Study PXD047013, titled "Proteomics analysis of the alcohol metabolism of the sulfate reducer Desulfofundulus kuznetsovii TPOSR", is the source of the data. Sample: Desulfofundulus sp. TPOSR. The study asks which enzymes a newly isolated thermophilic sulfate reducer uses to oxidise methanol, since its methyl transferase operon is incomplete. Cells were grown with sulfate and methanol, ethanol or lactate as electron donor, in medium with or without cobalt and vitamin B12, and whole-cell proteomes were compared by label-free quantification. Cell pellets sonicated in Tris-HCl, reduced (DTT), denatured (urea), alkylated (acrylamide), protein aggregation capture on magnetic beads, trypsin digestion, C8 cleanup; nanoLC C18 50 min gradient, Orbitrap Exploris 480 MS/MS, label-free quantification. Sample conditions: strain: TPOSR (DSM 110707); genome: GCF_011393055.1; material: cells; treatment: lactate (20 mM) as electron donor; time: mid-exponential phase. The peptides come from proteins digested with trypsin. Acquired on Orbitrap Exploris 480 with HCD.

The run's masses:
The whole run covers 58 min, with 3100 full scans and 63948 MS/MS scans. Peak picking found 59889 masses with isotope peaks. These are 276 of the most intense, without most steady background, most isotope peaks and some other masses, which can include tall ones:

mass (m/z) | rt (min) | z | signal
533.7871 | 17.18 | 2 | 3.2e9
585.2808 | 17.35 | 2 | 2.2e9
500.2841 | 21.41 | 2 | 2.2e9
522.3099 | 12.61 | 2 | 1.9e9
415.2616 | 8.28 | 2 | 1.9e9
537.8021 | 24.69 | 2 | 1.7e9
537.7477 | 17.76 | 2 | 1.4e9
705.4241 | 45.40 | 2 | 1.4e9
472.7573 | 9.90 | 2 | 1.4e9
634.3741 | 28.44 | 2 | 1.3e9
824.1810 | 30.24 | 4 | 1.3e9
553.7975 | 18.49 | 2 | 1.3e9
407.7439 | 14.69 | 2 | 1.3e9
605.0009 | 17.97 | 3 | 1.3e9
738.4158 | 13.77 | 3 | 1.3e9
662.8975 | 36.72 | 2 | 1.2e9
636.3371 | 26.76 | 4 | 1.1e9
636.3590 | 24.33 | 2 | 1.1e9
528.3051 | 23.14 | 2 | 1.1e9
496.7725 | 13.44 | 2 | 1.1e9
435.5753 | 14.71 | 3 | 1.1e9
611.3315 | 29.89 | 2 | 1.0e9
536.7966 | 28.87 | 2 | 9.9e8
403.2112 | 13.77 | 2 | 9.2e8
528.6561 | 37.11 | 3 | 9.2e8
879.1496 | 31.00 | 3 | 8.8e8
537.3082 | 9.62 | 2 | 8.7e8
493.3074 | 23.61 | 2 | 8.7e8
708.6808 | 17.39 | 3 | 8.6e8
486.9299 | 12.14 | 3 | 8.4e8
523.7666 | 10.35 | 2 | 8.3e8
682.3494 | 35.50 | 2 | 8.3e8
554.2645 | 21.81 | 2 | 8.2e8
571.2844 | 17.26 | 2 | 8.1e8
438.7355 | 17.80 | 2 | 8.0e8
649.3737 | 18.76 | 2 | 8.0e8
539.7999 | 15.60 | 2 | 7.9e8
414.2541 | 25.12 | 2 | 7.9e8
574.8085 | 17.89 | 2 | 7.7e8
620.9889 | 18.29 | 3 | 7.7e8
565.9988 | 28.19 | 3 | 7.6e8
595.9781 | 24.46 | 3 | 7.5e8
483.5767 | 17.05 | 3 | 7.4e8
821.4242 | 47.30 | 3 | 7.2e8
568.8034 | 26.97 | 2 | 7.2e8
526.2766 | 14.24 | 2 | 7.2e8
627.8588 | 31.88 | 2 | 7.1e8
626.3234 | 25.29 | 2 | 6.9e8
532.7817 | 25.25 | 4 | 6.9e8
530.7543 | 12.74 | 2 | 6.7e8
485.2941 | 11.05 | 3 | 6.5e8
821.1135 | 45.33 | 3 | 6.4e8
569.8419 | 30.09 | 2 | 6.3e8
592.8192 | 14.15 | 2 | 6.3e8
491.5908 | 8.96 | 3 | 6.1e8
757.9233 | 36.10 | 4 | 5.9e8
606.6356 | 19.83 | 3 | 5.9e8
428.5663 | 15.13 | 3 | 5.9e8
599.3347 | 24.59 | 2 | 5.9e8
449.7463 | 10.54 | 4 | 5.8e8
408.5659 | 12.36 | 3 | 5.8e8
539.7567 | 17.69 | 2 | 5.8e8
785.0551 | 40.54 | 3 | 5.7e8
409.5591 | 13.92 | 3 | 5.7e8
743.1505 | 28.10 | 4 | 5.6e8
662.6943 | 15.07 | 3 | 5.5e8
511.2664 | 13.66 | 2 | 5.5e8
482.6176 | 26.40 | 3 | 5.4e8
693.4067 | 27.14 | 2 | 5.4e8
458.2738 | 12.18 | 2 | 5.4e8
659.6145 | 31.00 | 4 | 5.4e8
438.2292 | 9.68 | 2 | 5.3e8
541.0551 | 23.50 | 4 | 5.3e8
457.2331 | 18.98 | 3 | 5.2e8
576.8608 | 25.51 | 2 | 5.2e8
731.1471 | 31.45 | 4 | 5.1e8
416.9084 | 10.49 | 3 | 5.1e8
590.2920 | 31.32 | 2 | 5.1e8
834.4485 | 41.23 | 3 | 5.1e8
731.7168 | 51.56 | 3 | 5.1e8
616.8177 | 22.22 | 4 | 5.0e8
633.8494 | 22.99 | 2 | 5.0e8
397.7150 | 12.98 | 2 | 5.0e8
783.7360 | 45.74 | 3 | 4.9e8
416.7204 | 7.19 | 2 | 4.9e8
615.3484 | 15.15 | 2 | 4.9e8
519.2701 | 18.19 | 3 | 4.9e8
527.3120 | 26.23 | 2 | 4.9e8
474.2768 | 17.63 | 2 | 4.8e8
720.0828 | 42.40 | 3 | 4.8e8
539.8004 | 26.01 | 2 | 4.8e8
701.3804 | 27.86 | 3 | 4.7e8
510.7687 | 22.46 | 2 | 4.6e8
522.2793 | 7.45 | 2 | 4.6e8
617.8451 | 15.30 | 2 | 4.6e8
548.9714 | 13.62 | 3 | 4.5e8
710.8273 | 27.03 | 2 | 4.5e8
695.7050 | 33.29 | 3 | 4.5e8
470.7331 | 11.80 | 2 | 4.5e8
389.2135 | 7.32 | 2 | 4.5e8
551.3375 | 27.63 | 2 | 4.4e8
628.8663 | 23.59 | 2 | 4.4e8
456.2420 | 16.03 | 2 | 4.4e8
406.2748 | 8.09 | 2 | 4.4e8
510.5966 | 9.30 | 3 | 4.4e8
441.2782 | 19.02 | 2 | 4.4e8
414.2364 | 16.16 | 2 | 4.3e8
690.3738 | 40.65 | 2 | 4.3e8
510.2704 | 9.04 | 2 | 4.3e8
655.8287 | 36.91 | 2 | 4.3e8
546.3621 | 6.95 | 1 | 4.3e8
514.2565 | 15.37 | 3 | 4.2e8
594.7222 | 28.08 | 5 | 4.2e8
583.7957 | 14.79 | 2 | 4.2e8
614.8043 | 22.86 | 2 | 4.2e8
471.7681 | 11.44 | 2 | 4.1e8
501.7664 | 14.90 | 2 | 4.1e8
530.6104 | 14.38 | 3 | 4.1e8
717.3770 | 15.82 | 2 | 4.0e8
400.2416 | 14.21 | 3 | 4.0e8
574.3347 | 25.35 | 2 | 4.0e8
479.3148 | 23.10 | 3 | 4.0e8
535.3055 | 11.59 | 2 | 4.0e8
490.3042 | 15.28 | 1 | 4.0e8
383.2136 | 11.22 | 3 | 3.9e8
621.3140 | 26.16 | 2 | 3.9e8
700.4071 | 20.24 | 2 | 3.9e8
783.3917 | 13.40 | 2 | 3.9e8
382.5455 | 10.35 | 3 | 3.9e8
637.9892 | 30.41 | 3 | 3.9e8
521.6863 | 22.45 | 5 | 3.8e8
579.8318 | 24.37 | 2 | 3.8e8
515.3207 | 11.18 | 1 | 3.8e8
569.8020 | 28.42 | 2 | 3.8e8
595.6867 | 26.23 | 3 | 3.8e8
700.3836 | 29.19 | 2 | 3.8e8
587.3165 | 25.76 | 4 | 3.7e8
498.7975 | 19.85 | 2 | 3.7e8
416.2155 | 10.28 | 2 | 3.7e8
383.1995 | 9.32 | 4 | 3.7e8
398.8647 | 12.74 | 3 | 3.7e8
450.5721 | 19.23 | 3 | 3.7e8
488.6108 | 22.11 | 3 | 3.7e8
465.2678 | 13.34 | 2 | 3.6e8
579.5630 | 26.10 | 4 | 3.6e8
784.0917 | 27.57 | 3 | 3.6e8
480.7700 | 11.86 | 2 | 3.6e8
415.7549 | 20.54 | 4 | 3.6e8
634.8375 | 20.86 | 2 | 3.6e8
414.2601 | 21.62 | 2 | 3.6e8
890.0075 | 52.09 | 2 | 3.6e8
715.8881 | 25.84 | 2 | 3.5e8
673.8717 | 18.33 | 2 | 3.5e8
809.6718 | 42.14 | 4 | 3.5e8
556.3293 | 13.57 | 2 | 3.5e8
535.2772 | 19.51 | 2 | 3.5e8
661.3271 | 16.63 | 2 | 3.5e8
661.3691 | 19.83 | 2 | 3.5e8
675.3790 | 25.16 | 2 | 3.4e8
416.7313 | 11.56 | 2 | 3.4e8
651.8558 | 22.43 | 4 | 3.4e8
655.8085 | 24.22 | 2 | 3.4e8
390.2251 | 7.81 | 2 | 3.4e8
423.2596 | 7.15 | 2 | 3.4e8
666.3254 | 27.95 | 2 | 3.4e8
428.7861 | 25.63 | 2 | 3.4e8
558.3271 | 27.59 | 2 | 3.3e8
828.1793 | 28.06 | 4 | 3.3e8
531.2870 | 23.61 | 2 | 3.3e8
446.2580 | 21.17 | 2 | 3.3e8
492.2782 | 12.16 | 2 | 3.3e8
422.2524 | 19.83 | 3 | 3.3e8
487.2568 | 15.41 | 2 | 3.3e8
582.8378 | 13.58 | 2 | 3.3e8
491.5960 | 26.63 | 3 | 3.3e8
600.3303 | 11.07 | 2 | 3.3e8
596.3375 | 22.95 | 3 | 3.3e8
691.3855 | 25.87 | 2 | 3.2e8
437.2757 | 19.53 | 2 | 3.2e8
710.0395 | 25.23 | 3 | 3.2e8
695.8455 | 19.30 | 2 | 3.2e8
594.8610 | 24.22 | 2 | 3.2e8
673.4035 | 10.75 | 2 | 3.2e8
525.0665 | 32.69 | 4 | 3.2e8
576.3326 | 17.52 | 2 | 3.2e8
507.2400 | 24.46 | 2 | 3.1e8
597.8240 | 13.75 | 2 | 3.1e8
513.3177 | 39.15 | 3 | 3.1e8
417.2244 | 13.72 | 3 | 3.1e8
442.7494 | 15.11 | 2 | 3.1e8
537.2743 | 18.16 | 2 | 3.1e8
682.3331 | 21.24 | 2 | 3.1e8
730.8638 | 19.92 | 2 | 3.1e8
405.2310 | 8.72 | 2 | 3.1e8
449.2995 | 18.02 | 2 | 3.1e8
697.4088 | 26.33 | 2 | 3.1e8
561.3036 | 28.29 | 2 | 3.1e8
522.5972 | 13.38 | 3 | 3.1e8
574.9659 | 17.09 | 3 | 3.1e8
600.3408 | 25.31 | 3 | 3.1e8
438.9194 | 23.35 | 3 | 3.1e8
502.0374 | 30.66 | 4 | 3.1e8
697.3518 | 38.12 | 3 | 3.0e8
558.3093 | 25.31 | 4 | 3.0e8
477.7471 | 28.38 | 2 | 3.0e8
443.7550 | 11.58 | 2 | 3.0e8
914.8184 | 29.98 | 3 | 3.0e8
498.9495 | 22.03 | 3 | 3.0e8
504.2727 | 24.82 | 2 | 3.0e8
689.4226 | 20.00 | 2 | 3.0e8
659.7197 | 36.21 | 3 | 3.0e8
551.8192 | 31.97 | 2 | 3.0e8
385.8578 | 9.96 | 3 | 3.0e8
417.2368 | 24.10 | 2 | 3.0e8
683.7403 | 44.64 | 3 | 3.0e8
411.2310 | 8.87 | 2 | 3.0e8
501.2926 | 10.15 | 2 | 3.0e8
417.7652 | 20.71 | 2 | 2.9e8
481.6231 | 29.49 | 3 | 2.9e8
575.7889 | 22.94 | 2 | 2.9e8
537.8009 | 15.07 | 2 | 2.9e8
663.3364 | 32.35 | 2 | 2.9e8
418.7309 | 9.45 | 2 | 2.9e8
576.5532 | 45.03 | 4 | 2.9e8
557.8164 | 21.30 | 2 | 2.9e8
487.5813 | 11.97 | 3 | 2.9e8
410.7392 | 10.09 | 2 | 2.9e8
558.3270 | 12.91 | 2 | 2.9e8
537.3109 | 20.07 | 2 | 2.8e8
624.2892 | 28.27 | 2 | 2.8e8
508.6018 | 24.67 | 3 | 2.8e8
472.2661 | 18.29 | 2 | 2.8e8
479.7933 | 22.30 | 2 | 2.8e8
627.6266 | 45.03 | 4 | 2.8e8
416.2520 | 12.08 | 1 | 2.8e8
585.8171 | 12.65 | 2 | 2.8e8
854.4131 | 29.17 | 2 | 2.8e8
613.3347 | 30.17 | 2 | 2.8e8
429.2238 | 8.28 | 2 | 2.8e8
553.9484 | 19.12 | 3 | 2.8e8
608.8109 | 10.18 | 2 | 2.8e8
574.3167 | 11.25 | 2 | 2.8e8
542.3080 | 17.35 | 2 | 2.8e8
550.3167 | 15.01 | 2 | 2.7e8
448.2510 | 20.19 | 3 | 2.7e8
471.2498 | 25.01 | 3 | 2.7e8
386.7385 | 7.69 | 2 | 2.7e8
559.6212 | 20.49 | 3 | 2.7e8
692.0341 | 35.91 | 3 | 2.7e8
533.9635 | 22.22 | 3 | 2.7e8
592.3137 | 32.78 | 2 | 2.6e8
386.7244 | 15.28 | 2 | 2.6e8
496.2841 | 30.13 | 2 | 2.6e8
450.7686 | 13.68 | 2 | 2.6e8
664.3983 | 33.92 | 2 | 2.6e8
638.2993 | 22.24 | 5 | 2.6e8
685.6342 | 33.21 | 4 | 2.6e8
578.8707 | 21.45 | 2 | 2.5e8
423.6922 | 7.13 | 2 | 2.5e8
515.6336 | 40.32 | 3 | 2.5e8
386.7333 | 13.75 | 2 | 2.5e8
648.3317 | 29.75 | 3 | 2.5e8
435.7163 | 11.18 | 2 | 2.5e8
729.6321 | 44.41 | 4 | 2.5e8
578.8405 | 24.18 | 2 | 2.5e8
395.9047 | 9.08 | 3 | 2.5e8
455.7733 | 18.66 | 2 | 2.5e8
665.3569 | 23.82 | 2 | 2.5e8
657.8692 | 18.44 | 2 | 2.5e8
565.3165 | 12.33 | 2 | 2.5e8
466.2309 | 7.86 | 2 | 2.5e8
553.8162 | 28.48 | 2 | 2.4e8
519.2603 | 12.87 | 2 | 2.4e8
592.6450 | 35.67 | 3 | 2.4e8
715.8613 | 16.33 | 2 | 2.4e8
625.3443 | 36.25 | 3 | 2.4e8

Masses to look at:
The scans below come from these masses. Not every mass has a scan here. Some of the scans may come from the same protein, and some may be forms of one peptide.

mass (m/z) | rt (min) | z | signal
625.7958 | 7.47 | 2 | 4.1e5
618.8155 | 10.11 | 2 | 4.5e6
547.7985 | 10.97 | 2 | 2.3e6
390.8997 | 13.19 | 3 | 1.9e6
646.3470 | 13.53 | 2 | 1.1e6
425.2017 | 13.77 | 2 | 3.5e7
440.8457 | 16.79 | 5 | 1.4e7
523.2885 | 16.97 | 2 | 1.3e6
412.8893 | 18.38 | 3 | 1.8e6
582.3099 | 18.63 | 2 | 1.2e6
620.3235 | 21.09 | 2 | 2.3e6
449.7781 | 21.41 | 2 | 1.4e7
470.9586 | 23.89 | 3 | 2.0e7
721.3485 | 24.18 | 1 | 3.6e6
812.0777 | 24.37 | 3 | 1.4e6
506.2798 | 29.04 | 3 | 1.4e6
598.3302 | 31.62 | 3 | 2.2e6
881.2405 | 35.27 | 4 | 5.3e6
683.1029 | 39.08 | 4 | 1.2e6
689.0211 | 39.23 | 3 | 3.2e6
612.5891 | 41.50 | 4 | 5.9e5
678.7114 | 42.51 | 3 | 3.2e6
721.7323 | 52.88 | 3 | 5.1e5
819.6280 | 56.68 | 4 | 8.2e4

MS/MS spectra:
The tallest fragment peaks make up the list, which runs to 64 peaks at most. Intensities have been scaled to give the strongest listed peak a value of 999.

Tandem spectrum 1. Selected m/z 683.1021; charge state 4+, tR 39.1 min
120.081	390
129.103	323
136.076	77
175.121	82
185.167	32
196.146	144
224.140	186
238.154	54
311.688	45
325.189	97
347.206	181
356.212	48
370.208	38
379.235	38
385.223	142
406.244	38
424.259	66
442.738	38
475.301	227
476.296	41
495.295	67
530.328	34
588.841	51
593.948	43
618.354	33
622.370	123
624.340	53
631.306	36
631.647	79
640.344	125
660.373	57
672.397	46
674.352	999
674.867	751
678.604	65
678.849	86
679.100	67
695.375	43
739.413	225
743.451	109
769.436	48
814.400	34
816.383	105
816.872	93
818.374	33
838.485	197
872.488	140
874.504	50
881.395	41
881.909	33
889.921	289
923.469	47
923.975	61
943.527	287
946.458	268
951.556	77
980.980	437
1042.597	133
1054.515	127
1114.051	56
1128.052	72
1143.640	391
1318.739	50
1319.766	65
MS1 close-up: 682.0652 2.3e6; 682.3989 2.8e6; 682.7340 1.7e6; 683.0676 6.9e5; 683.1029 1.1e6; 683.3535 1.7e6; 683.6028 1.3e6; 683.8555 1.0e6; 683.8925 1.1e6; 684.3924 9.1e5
Call: GTLRPDVVLFEDRMSEDFFK[Formyl]ATK
Match probability: 25%
Alternatives: GTLRPDVVLFEDRMSEDFFKAT[Formyl]K, probability 15%
Explained peaks for the first candidate:
imm(F)	120.08
y1-H2O	129.10
y4++	238.15
y5++	311.69
b7++	370.21
y6++	385.22
y7++	442.74
y4	475.30
b9++	476.30
y5	622.37
y15+++	631.31
b6	640.34
precursor-H2O++++	678.60
precursor-NH3++++	678.85
precursor-NH3++++ 13C	679.10
b7	739.41
y6	769.44
y13++	816.38
b8	838.49
y14-NH3++	881.40
y14++	889.92
b16++	923.47
b16++ 13C	923.98
y15++	946.46
b9	951.56
b17++	980.98
b18++	1054.52
b19++	1128.05

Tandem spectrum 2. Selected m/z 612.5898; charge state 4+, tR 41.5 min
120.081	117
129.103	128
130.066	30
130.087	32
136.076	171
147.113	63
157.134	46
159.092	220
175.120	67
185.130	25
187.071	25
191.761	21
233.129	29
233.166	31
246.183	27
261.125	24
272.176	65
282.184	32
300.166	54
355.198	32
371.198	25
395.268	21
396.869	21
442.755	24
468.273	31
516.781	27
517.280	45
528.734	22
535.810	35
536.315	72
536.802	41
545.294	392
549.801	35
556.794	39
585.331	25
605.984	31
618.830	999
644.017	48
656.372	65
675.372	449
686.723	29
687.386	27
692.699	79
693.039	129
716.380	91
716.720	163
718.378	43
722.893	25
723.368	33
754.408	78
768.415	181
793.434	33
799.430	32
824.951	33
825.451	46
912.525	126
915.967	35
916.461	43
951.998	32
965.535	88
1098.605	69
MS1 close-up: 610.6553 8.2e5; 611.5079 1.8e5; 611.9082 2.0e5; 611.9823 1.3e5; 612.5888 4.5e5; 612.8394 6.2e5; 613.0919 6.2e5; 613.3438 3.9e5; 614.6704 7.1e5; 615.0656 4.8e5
Call: YPEKPLALWIFGGYRPELAAR
Match probability: 99%
Explained peaks:
imm(F)	120.08
imm(Y)	136.08
int. LA-CO	157.13
imm(W)	159.09
y1	175.12
int. LA	185.13
a2	233.13
b2	261.13
int. PLA	282.18
y3-NH3	300.17
int. PEK	355.20
int. PLAL	395.27
y9++	516.78
y10++	545.29
b9++	549.80
y11++	618.83
y17+++	644.02
y6	656.37
y12++	675.37
y18+++	686.72
y13++	768.42
b7	799.43
y14++	824.95
y14++ 13C	825.45
b8	912.53
y17++	965.54
b9	1098.61

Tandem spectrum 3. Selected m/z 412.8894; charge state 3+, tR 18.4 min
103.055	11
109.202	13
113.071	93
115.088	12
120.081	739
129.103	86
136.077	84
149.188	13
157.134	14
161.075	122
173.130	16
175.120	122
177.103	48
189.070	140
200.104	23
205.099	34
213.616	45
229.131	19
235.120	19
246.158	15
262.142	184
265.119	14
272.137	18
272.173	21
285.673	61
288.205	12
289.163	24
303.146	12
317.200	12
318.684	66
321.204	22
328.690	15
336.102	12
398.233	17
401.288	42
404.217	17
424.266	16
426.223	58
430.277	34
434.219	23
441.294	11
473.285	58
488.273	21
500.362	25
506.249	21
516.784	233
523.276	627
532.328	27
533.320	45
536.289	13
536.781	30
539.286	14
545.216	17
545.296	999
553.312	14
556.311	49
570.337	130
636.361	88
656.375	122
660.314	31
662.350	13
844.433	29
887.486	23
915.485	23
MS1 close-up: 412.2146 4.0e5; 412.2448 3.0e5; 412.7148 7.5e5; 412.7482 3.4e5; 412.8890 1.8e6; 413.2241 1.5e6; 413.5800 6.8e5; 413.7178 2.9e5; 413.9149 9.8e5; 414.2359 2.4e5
Relative to scan 2, the neutral mass is about 1210.68 Da lighter. Recurring here: scan 2's y1, y6, y9++ and y10++.
Call: FGGYRPELAAR
Match probability: 99%
Explained peaks:
imm(F)	120.08
imm(Y)	136.08
y1	175.12
a2	177.10
b2	205.10
y2-NH3	229.13
y2	246.16
y6++	328.69
y7-NH3++	398.23
y4	430.28
int. GGYR	434.22
y8++	488.27
y9++	516.78
y10-H2O++	536.29
y10-NH3++	536.78
y10++	545.30
y6	656.38

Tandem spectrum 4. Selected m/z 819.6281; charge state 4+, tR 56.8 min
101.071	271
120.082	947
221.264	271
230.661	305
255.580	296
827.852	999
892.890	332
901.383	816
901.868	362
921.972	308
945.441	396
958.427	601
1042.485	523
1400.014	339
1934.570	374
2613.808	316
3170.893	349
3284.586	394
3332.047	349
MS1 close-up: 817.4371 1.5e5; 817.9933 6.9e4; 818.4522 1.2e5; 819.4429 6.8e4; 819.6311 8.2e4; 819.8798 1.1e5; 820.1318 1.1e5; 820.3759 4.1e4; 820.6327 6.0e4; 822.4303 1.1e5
Call: no reliable match

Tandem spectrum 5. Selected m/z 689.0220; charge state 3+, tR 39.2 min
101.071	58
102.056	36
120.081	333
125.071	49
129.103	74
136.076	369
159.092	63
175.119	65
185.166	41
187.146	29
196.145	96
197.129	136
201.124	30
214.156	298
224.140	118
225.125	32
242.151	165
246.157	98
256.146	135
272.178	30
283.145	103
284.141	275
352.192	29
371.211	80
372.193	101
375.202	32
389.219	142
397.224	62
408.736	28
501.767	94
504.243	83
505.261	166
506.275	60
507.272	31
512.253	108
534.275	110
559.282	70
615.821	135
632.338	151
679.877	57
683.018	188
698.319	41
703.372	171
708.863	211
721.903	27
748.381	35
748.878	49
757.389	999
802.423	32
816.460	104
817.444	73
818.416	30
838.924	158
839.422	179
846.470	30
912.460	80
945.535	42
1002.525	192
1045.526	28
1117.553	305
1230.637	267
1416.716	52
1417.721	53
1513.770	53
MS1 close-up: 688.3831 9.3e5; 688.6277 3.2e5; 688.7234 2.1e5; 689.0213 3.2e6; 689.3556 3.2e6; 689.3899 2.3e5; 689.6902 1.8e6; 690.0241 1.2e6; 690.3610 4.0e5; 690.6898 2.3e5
Call: QLFYS[Dehydrated]WLDGELVKEEAR
Match probability: 30%
Alternatives: QLFYSWLD[Dehydrated]GELVKEEAR, probability 30%; QLFYSWLDGE[Dehydrated]LVKEEAR, probability 25%
Explained peaks for the first candidate:
a1	101.07
imm(E)	102.06
imm(F)	120.08
imm(Y)	136.08
imm(W)	159.09
y1	175.12
a2	214.16
b2-H2O	224.14
b2-NH3	225.13
b2	242.15
y2	246.16
b3-H2O	371.21
b3-NH3	372.19
y3	375.20
b3	389.22
y4	504.24
y9-NH3++	507.27
b4-H2O	534.28
y5	632.34
precursor-H2O+++	683.02
y13-H2O++	748.38
y13-NH3++	748.88
y13++	757.39
y14++	838.92
y14++ 13C	839.42
y15++	912.46
y13	1513.77

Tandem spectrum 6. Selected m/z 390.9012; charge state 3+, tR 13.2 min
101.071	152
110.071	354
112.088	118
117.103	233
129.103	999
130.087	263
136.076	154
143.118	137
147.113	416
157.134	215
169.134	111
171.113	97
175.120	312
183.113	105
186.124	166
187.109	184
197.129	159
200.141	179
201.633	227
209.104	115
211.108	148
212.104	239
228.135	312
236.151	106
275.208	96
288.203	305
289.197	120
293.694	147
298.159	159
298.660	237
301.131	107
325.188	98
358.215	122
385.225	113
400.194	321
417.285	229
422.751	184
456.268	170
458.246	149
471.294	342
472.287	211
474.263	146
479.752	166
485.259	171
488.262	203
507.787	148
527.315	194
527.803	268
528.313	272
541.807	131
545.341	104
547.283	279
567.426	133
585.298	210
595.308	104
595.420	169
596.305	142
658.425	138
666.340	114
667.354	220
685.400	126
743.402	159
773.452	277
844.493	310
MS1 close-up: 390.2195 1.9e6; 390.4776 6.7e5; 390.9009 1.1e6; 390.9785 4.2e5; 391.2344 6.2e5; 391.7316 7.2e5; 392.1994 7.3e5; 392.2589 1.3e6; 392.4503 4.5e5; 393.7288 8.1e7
Call: VQVADLQAAKK
Match probability: 99%
Explained peaks:
imm(Q)	101.07
y1-H2O	129.10
y1-NH3	130.09
y1	147.11
a2	200.14
b2-NH3	211.11
b2	228.14
y2	275.21
precursor-NH3+++	385.23
y4	417.29
y8++	422.75
y9++	472.29
y10-H2O++	527.32
y10-NH3++	527.80
y5-NH3	528.31
y5	545.34
y6	658.43
y7	773.45
y8	844.49

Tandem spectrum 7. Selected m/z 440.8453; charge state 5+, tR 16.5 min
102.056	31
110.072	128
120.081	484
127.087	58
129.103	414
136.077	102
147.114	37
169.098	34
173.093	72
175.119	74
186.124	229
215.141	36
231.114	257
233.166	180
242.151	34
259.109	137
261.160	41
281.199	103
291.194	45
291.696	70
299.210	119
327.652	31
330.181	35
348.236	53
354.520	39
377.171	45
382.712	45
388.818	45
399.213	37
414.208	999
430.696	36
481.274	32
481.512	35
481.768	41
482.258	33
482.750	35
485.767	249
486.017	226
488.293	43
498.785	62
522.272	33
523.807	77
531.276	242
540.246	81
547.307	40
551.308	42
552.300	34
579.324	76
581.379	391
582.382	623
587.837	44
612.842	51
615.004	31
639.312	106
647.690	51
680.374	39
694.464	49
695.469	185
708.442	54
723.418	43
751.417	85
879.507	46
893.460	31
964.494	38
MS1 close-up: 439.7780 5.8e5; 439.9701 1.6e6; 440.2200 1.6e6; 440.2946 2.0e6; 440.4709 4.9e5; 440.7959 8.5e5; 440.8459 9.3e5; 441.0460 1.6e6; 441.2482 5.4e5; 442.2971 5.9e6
Call: no peptide assigned

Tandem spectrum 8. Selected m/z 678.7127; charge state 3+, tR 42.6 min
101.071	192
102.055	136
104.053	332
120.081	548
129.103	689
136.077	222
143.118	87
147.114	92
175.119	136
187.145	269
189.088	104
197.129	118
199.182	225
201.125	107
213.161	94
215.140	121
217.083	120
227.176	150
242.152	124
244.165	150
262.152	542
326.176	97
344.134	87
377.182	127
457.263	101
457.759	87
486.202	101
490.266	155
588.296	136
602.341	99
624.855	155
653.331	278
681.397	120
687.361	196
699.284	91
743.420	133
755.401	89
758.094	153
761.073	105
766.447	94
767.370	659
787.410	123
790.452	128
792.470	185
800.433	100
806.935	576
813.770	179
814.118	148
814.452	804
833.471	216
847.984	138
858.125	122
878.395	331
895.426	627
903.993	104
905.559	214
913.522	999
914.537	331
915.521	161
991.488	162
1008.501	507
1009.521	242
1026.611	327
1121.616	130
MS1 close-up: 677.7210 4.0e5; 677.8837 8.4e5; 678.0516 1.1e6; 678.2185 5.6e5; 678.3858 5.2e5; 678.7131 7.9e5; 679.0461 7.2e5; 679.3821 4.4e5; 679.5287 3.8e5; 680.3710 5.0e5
Call: IIDKMAAAVILQNYLDSR
Match probability: 99%
Explained peaks:
imm(Q)	101.07
imm(M)	104.05
imm(Y)	136.08
y1	175.12
a2	199.18
int. VI	213.16
b2	227.18
int. LQ	242.15
y2	262.15
y3	377.18
b9++	457.26
y4	490.27
y5	653.33
b7	743.42
y6	767.37
b8	814.45
y7-NH3	878.40
y7	895.43
b9	913.52
y8-NH3	991.49
y8	1008.50
b10	1026.61
y9	1121.62

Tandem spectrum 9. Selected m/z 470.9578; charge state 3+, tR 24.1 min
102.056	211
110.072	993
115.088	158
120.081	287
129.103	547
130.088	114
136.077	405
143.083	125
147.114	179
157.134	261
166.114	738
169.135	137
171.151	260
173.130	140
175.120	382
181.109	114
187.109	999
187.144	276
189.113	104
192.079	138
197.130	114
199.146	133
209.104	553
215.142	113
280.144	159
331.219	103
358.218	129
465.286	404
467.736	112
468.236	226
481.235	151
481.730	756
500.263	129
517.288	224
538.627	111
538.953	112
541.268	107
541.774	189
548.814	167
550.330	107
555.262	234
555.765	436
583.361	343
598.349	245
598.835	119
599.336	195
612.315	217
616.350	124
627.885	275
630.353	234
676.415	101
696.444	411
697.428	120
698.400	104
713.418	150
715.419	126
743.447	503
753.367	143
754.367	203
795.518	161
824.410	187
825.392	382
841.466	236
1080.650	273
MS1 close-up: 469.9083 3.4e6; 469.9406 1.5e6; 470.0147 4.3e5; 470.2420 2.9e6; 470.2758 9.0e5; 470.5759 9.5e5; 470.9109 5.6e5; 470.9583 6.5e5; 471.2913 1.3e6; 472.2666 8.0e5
Call: RLEALLVVADRR
Match probability: 99%
Explained peaks:
imm(E)	102.06
y2++	166.11
y1	175.12
y2	331.22
y6++	358.22
precursor-NH3+++	465.29
y4-NH3	500.26
y4	517.29
b5	583.36
y5-H2O	598.35
y5-NH3	599.34
y5	616.35
y11++	627.89
b6	696.44
y6-NH3	698.40
y6	715.42
b7	795.52
b10	1080.65

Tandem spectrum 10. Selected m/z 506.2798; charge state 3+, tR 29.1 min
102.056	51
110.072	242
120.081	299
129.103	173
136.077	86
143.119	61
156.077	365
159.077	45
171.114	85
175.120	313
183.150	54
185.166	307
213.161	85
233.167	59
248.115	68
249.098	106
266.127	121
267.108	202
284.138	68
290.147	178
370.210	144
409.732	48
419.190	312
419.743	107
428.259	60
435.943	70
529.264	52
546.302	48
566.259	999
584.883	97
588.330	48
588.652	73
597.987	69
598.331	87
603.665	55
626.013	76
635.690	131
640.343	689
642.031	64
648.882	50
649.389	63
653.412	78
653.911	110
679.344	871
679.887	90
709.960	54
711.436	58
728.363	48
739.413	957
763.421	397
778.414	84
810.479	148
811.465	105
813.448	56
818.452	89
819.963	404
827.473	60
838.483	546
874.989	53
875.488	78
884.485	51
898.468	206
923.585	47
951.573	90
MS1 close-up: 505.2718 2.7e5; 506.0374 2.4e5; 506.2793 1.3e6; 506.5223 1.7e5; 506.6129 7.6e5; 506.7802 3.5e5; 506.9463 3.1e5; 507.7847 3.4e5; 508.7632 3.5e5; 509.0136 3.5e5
Call: GTLRPDVVLFEDR
Match probability: 99%
Explained peaks:
imm(E)	102.06
imm(F)	120.08
b2	159.08
y1	175.12
int. VL-CO	185.17
int. VL	213.16
y2	290.15
b7++	370.21
y3	419.19
b8++	419.74
b4	428.26
y4	566.26
b6	640.34
y5	679.34
b7	739.41
y6	778.41
b8	838.48
b9	951.57

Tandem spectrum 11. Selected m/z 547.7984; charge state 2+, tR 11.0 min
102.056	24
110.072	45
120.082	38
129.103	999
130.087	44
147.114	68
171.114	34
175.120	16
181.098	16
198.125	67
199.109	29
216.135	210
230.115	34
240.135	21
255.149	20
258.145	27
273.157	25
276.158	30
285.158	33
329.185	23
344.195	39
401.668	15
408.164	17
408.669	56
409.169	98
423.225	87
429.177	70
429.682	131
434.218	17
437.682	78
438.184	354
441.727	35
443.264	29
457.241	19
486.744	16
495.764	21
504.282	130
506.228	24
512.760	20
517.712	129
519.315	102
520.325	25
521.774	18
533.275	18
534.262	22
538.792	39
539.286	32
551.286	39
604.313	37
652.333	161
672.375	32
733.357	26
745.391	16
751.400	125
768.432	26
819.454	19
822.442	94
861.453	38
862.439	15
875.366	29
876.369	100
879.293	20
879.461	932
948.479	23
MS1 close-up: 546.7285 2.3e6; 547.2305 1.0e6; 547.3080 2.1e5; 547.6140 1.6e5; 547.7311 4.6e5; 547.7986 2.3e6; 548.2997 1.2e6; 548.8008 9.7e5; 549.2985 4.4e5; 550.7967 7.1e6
Call: SKGAVTQFEK
Match probability: 99%
Explained peaks:
imm(E)	102.06
imm(F)	120.08
y1-H2O	129.10
y1-NH3	130.09
y1	147.11
int. AV	171.11
b2-H2O	198.13
b2-NH3	199.11
b2	216.14
int. TQ	230.12
b3-H2O	255.15
y2-H2O	258.15
b3	273.16
y2	276.16
int. VTQ	329.19
b4	344.20
y3	423.23
b5	443.26
y9-NH3++	495.76
y9++	504.28
int. TQFE	506.23
y4-H2O	533.28
y4-NH3	534.26
precursor-H2O++	538.79
precursor-NH3++	539.29
y4	551.29
y5	652.33
b7	672.38
y6	751.40
y7	822.44
y8-H2O	861.45
y8-NH3	862.44
y8	879.46
b9	948.48

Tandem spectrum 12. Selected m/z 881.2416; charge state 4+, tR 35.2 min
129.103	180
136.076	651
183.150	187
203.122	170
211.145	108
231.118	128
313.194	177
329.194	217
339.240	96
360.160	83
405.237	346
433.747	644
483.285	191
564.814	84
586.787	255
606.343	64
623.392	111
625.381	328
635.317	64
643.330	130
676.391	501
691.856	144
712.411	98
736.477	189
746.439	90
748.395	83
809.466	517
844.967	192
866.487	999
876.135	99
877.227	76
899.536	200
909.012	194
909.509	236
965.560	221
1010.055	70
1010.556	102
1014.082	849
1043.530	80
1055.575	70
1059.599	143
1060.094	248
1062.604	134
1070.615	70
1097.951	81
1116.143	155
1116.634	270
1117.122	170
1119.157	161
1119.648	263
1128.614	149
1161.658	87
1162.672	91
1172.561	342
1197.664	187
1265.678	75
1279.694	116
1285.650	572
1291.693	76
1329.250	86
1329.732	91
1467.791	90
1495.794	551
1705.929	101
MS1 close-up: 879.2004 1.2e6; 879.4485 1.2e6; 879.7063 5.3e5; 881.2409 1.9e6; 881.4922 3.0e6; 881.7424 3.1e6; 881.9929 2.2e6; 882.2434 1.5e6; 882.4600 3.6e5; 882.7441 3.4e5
Call: MVELLDRGEELPIPIKGQVIYYVGPSPAKPGR
Match probability: 99%
Explained peaks:
imm(Y)	136.08
int. LP-CO	183.15
a2	203.12
int. LP	211.15
b2	231.12
y6++	313.19
y3	329.19
int. PIK	339.24
b3	360.16
y8++	405.24
y9++	433.75
y10++	483.29
y11++	564.81
b10++	586.79
y17+++	606.34
int. PIKGQV	623.39
y6	625.38
b11++	643.33
y19+++	676.39
b12++	691.86
y7	712.41
y21+++	746.44
b13++	748.40
y8	809.47
y16++	844.97
y9	866.49
y17++	909.01
y17++ 13C	909.51
y10	965.56
b18++	1010.06
b18++ 13C	1010.56
y19++	1014.08
b9	1043.53
b19++	1059.60
b19++ 13C	1060.09
y20++	1070.62
y30+++	1097.95
b20++	1116.14
y21++	1119.16
y11	1128.61
b10	1172.56
b21++	1197.66
b11	1285.65
y12	1291.69
a13	1467.79
b13	1495.79
b15	1705.93

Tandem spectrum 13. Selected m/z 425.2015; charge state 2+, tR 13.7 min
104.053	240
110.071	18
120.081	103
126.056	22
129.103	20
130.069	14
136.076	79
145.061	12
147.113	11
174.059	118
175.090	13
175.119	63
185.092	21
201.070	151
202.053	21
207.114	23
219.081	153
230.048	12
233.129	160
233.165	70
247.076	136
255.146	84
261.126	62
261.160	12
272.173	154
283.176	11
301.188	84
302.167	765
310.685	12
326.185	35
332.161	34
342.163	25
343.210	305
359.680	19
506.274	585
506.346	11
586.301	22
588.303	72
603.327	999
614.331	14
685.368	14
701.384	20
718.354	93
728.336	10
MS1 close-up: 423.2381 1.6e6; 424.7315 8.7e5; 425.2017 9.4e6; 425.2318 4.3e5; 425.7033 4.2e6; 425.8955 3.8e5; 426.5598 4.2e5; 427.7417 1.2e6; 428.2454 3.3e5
Call: MDPYAPR
Match probability: 95%
Explained peaks:
imm(M)	104.05
imm(Y)	136.08
y1	175.12
a2	219.08
int. PY-CO	233.13
b2	247.08
y2-NH3	255.15
int. PY	261.13
y2	272.17
y5++	302.17
y3-NH3	326.19
int. PYA	332.16
y3	343.21
y6++	359.68
y4	506.27
y5-NH3	586.30
y5	603.33
y6	718.35

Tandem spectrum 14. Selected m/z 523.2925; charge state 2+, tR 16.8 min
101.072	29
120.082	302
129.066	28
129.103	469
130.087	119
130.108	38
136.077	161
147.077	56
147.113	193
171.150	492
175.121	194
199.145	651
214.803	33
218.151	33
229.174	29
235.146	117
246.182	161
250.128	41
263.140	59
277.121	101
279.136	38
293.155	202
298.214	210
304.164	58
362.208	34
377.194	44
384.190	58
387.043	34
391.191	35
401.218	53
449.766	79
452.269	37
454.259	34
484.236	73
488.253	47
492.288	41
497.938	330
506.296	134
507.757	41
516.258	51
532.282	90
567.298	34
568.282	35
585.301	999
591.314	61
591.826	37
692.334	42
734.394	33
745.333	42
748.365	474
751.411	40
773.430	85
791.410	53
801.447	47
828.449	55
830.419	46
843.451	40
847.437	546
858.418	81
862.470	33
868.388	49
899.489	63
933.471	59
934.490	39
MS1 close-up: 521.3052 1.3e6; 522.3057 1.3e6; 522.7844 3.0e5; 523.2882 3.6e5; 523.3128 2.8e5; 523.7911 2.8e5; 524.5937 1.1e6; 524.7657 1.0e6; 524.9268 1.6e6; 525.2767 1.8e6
Call: VVVYPSPER
Match probability: 99%
Explained peaks:
imm(Y)	136.08
a2	171.15
y1	175.12
b2	199.15
int. VY-CO	235.15
int. VY	263.14
y5++	293.16
b3	298.21
y2	304.16
int. VVY	362.21
y3-NH3	384.19
y3	401.22
y4	488.25
y5-H2O	567.30
y5-NH3	568.28
y5	585.30
y6	748.37
y7-NH3	830.42
y7	847.44

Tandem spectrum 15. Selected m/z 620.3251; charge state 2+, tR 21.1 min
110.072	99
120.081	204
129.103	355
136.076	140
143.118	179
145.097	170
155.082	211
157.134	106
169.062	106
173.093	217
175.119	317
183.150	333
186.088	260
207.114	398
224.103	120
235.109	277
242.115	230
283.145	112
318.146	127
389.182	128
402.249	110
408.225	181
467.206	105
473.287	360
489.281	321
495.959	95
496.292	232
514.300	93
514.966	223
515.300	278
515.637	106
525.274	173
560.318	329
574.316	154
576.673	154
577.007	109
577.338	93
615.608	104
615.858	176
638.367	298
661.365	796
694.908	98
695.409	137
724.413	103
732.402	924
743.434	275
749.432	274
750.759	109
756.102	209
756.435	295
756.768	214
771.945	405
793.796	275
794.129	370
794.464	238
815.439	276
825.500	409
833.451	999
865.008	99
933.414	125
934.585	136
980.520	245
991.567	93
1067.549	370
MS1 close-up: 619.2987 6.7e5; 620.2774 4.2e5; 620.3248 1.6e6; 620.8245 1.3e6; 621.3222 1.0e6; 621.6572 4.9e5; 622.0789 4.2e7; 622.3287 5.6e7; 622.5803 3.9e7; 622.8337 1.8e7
Call: ATSFTATASGLGR
Match probability: 99%
Explained peaks:
imm(F)	120.08
a2	145.10
b2-H2O	155.08
b2	173.09
y1	175.12
int. SF-CO	207.11
int. SF	235.11
b3-H2O	242.12
b4-H2O	389.18
y4	402.25
y9-H2O++	408.23
y5	489.28
y11-H2O++	525.27
y6	560.32
y7	661.37
y8	732.40
y9-H2O	815.44
y9	833.45
y10	980.52
y11	1067.55

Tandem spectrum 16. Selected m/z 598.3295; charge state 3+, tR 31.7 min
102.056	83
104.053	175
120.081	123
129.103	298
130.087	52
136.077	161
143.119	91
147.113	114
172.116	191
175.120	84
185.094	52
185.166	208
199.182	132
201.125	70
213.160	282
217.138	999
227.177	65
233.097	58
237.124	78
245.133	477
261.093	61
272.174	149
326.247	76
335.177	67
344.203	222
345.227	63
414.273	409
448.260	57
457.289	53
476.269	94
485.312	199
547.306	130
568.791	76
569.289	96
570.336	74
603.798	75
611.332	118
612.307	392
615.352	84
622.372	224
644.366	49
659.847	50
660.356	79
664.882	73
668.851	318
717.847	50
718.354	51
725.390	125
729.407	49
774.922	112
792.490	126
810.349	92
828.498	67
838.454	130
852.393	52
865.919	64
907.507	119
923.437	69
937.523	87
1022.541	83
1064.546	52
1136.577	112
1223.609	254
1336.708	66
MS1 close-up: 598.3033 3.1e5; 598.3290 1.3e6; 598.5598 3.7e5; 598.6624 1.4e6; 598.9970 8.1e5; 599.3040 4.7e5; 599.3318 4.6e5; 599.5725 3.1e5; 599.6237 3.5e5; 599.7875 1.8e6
Call: MIVLLSNDDGIHAPGLK
Match probability: 99%
Explained peaks:
imm(M)	104.05
y1-H2O	129.10
y1-NH3	130.09
y1	147.11
int. IV-CO	185.17
int. LL-CO	199.18
int. LS	201.13
int. IV	213.16
a2	217.14
int. LL	227.18
b2	245.13
int. IVL	326.25
b3	344.20
y4	414.27
b4	457.29
y5	485.31
y11++	568.79
y11++ 13C	569.29
y12-NH3++	603.80
y12++	612.31
y6	622.37
y13-H2O++	659.85
y13++	668.85
y14++	725.39
y15++	774.92
y9	907.51
y10	1022.54
y11	1136.58
y12	1223.61
y13	1336.71
Probable second peptide in the scan: EMVNIYIMGK (2+, m/z 599.31): b2 261.09, y3 335.18, y4 448.26, y7 838.45, y8 937.52

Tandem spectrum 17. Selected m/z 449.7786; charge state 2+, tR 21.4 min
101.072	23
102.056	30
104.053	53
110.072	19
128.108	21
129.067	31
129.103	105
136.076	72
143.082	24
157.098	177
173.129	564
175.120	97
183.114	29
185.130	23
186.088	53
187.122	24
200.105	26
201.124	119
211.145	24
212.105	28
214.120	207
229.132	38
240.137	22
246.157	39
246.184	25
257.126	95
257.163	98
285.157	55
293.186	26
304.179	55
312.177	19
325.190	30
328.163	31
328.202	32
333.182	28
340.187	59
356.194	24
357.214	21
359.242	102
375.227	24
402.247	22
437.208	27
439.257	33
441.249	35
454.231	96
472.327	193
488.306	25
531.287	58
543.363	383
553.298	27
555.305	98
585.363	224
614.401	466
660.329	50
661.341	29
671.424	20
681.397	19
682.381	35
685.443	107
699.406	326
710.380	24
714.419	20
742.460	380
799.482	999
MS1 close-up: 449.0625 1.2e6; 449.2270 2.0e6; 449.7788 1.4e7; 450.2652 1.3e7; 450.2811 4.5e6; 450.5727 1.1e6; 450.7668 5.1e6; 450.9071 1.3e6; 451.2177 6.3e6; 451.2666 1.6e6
Call: VGGAAALLAR
Match probability: 70%
Alternatives: VGGAAALIAR, probability 30%
Explained peaks for the first candidate:
int. GA-CO	101.07
int. GA	129.07
a2	129.10
int. AA	143.08
b2	157.10
y1	175.12
int. AL	185.13
int. GGA	186.09
int. GAA	200.11
b3	214.12
y2-NH3	229.13
y2	246.16
int. GGAA	257.13
a4	257.16
b4	285.16
a5	328.20
b5	356.19
y3	359.24
y4	472.33
y5	543.36
y6	614.40
y7	685.44
y8	742.46
y9	799.48

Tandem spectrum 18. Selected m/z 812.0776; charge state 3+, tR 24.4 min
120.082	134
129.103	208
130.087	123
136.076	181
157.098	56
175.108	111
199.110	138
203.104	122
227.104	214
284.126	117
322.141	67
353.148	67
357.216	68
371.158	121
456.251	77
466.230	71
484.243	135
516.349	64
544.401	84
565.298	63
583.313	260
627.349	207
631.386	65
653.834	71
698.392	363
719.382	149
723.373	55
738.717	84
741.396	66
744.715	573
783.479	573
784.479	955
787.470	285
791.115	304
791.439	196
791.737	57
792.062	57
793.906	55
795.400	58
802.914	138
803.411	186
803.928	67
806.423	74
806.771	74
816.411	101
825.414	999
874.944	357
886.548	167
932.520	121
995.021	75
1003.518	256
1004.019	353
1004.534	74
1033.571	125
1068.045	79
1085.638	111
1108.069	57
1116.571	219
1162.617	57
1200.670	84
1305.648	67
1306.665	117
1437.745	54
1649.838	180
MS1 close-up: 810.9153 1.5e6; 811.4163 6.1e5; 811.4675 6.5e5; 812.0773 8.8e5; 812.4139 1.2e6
Call: not identified

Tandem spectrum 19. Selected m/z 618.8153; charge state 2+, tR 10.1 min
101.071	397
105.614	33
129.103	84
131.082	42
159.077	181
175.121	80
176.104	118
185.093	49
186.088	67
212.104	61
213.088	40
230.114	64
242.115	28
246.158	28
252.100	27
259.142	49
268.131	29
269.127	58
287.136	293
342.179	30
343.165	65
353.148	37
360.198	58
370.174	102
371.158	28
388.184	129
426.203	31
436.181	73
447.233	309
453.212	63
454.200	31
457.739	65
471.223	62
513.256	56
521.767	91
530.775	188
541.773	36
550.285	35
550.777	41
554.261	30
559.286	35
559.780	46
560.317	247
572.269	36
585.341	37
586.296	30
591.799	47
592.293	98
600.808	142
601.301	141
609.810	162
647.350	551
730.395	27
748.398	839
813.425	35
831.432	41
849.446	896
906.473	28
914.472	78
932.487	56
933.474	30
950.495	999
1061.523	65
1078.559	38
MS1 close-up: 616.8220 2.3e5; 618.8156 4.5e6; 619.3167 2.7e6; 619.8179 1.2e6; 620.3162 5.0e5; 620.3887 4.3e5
Call: TGQTTTSLSNAR
Match probability: 99%
Explained peaks:
imm(Q)	101.07
a2	131.08
b2	159.08
y1	175.12
int. GQ	186.09
int. QT-H2O	212.10
int. QT	230.11
y2	246.16
a3	259.14
b3-H2O	269.13
b3	287.14
y3	360.20
b4-H2O	370.17
b4-NH3	371.16
b4	388.18
y4	447.23
b5-H2O	471.22
y10-H2O++	530.78
y11-H2O++	559.29
y11-NH3++	559.78
y5	560.32
b6-H2O	572.27
precursor-H2O++	609.81
y6	647.35
y7	748.40
y8-H2O	831.43
y8	849.45
y9-H2O	932.49
y9-NH3	933.47
y9	950.50
y10-NH3	1061.52
y10	1078.56

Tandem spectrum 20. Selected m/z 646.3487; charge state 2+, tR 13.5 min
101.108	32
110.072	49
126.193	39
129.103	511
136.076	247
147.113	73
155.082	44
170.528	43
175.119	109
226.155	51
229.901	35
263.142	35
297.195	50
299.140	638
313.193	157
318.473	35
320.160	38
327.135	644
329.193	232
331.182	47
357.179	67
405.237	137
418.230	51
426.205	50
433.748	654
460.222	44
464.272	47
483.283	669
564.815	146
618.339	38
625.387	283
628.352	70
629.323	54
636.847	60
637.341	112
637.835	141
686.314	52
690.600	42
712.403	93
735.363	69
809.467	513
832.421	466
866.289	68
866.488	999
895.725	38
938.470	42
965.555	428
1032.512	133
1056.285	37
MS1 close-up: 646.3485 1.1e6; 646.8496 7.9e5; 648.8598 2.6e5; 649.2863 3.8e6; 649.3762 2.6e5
Against scan 12, this peptide measures about 2230.25 Da lighter. Shared peaks include scan 12's y6++, y8, y8++, y9, y9++, y10, y10++ and y11++.
Call: YYVGPSPAKPGR
Match probability: 99%
Explained peaks:
imm(K)	101.11
imm(Y)	136.08
int. GP	155.08
y1	175.12
int. KP	226.16
int. YV	263.14
int. PAK	297.20
a2	299.14
y6++	313.19
int. YVG	320.16
b2	327.14
y3	329.19
y8++	405.24
b3	426.21
y9++	433.75
y10++	483.28
y11++	564.82
y6	625.39
precursor-H2O++	637.34
precursor-NH3++	637.84
y8	809.47
y9	866.49
y10	965.56

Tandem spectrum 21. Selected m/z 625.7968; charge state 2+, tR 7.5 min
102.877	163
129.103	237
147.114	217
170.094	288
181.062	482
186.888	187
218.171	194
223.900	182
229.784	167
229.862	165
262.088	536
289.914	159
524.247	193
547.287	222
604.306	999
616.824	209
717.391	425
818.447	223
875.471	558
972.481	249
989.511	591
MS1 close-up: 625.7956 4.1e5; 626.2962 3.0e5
Call: NM[Oxidation]NGTLGSQGQK
Match probability: 99%
Explained peaks:
y1-H2O	129.10
y1	147.11
b2	262.09
y5	547.29
y6	604.31
y7	717.39
y8	818.45
y9	875.47
y10-NH3	972.48
y10	989.51

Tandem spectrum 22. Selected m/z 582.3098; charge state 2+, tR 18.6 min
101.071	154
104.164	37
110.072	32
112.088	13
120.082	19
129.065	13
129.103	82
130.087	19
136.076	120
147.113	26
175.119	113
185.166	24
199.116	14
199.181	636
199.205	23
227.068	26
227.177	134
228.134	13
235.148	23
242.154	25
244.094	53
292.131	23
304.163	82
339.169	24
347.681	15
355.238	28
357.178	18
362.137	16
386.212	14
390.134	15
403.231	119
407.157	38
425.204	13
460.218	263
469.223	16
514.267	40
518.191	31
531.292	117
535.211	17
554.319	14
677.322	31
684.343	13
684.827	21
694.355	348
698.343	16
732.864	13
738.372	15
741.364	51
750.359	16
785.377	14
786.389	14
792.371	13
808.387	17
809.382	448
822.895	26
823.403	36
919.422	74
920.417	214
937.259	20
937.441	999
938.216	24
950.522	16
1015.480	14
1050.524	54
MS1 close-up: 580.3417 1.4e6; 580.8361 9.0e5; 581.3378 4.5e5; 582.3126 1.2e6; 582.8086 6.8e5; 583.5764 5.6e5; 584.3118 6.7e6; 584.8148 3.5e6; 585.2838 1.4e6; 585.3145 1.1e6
Call: LIQDYQVER
Match probability: 99%
Explained peaks:
imm(Q)	101.07
imm(R-NH3)	112.09
imm(Y)	136.08
y1	175.12
a2	199.18
b2	227.18
int. QV	228.13
int. QD	244.09
int. YQ	292.13
y2	304.16
y5-NH3++	339.17
y5++	347.68
b3	355.24
int. IQD	357.18
y3	403.23
int. QDY	407.16
y7-H2O++	460.22
y7++	469.22
y4-NH3	514.27
y4	531.29
y5-NH3	677.32
y5	694.36
y6	809.38
y7-H2O	919.42
y7-NH3	920.42
y7	937.44
y8	1050.52

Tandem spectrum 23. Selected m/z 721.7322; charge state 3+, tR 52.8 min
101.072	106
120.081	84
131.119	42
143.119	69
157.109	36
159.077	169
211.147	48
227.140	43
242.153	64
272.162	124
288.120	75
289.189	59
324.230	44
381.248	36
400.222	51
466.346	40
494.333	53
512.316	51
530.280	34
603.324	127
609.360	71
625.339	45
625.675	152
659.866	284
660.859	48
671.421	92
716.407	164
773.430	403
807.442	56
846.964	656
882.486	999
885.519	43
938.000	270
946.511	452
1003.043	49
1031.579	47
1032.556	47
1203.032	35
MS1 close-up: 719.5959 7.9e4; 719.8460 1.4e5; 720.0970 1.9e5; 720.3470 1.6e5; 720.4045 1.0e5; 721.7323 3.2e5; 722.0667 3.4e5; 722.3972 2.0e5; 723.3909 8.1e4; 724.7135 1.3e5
Call: TGLQAFNILEQVLAGGYRGR
Match probability: 90%
Explained peaks:
imm(Q)	101.07
imm(F)	120.08
y1-H2O	157.11
b2	159.08
int. LQ	242.15
b3	272.16
b4	400.22
y11++	603.32
y12++	659.87
y13++	716.41
y14++	773.43
y15++	846.96
y16++	882.49
y17-NH3++	938.00
y17++	946.51
y18++	1003.04
y19++	1031.58

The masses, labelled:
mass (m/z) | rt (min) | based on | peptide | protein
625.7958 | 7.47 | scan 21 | NM[Oxidation]NGTLGSQGQK | Putative pre-16S rRNA nuclease (A0A1M6ICR1)
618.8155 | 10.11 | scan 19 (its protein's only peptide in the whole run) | TGQTTTSLSNAR | Peptidoglycan-N-acetylmuramic acid deacetylase (A0A1M6G751) (rests on one peptide)
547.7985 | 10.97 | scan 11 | SKGAVTQFEK | Helix-turn-helix (A0A1M6L057)
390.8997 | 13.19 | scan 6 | VQVADLQAAKK | Anti-sigma-W factor RsiW (A0A1M6HQJ3)
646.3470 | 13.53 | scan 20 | YYVGPSPAKPGR | Fumarate hydratase subunit beta (A0A1M6BK65)
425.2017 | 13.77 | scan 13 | MDPYAPR | Fumarate hydratase subunit beta (A0A1M6BK65)
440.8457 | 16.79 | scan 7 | unknown | -
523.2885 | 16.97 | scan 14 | VVVYPSPER | Acetyltransferase (A0A1M6BBU5)
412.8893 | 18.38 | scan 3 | FGGYRPELAAR | Acetyltransferase (A0A1M6BBU5)
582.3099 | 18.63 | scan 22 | LIQDYQVER | Putative pre-16S rRNA nuclease (A0A1M6ICR1)
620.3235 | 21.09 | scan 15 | ATSFTATASGLGR | Anti-sigma-W factor RsiW (A0A1M6HQJ3)
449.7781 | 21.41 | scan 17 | VGGAAALLAR (I or L uncertain) | Fumarate hydratase subunit beta (A0A1M6BK65)
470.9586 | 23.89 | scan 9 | RLEALLVVADRR | hslV
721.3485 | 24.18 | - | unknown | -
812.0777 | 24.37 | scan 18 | unknown | -
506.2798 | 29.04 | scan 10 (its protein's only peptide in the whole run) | GTLRPDVVLFEDR | protein acetyllysine N-acetyltransferase (A0A1M6KR03) (rests on one peptide)
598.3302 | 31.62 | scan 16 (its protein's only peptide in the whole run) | MIVLLSNDDGIHAPGLK | surE (rests on one peptide)
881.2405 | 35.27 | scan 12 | MVELLDRGEELPIPIKGQVIYYVGPSPAKPGR | Fumarate hydratase subunit beta (A0A1M6BK65)
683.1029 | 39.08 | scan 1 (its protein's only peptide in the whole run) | GTLRPDVVLFEDRMSEDFFK[Formyl]ATK (only a guess) | protein acetyllysine N-acetyltransferase (A0A1M6KR03), if the peptide is right (rests on one peptide)
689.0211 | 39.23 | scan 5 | QLFYS[Dehydrated]WLDGELVKEEAR (site uncertain) | Anti-sigma-W factor RsiW (A0A1M6HQJ3)
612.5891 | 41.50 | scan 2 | YPEKPLALWIFGGYRPELAAR | Acetyltransferase (A0A1M6BBU5)
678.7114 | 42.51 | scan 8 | IIDKMAAAVILQNYLDSR | Putative pre-16S rRNA nuclease (A0A1M6ICR1)
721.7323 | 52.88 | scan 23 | TGLQAFNILEQVLAGGYRGR | Acetyltransferase (A0A1M6BBU5)
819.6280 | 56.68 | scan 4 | unknown | -

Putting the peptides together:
- Scans 2, 3, 14 and 23: 4 peptides of Acetyltransferase (SAMN02745219_00380, A0A1M6BBU5, Desulfofundulus thermosubterraneus). These scans cover residues 43-62, 427-447 and 454-462 of its 722 residues.
- Scans 5, 6 and 15: 3 peptides of Anti-sigma-W factor RsiW (SAMN02745219_02079, A0A1M6HQJ3, Desulfofundulus thermosubterraneus). These scans cover residues 8-24, 319-329 and 365-377 of its 447 residues.
- Scans 8, 21 and 22: 3 peptides of Putative pre-16S rRNA nuclease (SAMN02745219_02279, A0A1M6ICR1, Desulfofundulus thermosubterraneus). These scans cover residues 49-57, 65-76 and 121-138 of its 147 residues.
- Scans 12, 13, 17 and 20: 4 peptides of Fumarate hydratase subunit beta (SAMN02745219_00423, A0A1M6BK65, Desulfofundulus thermosubterraneus). These scans cover residues 41-72, 85-91 and 125-134 of its 184 residues.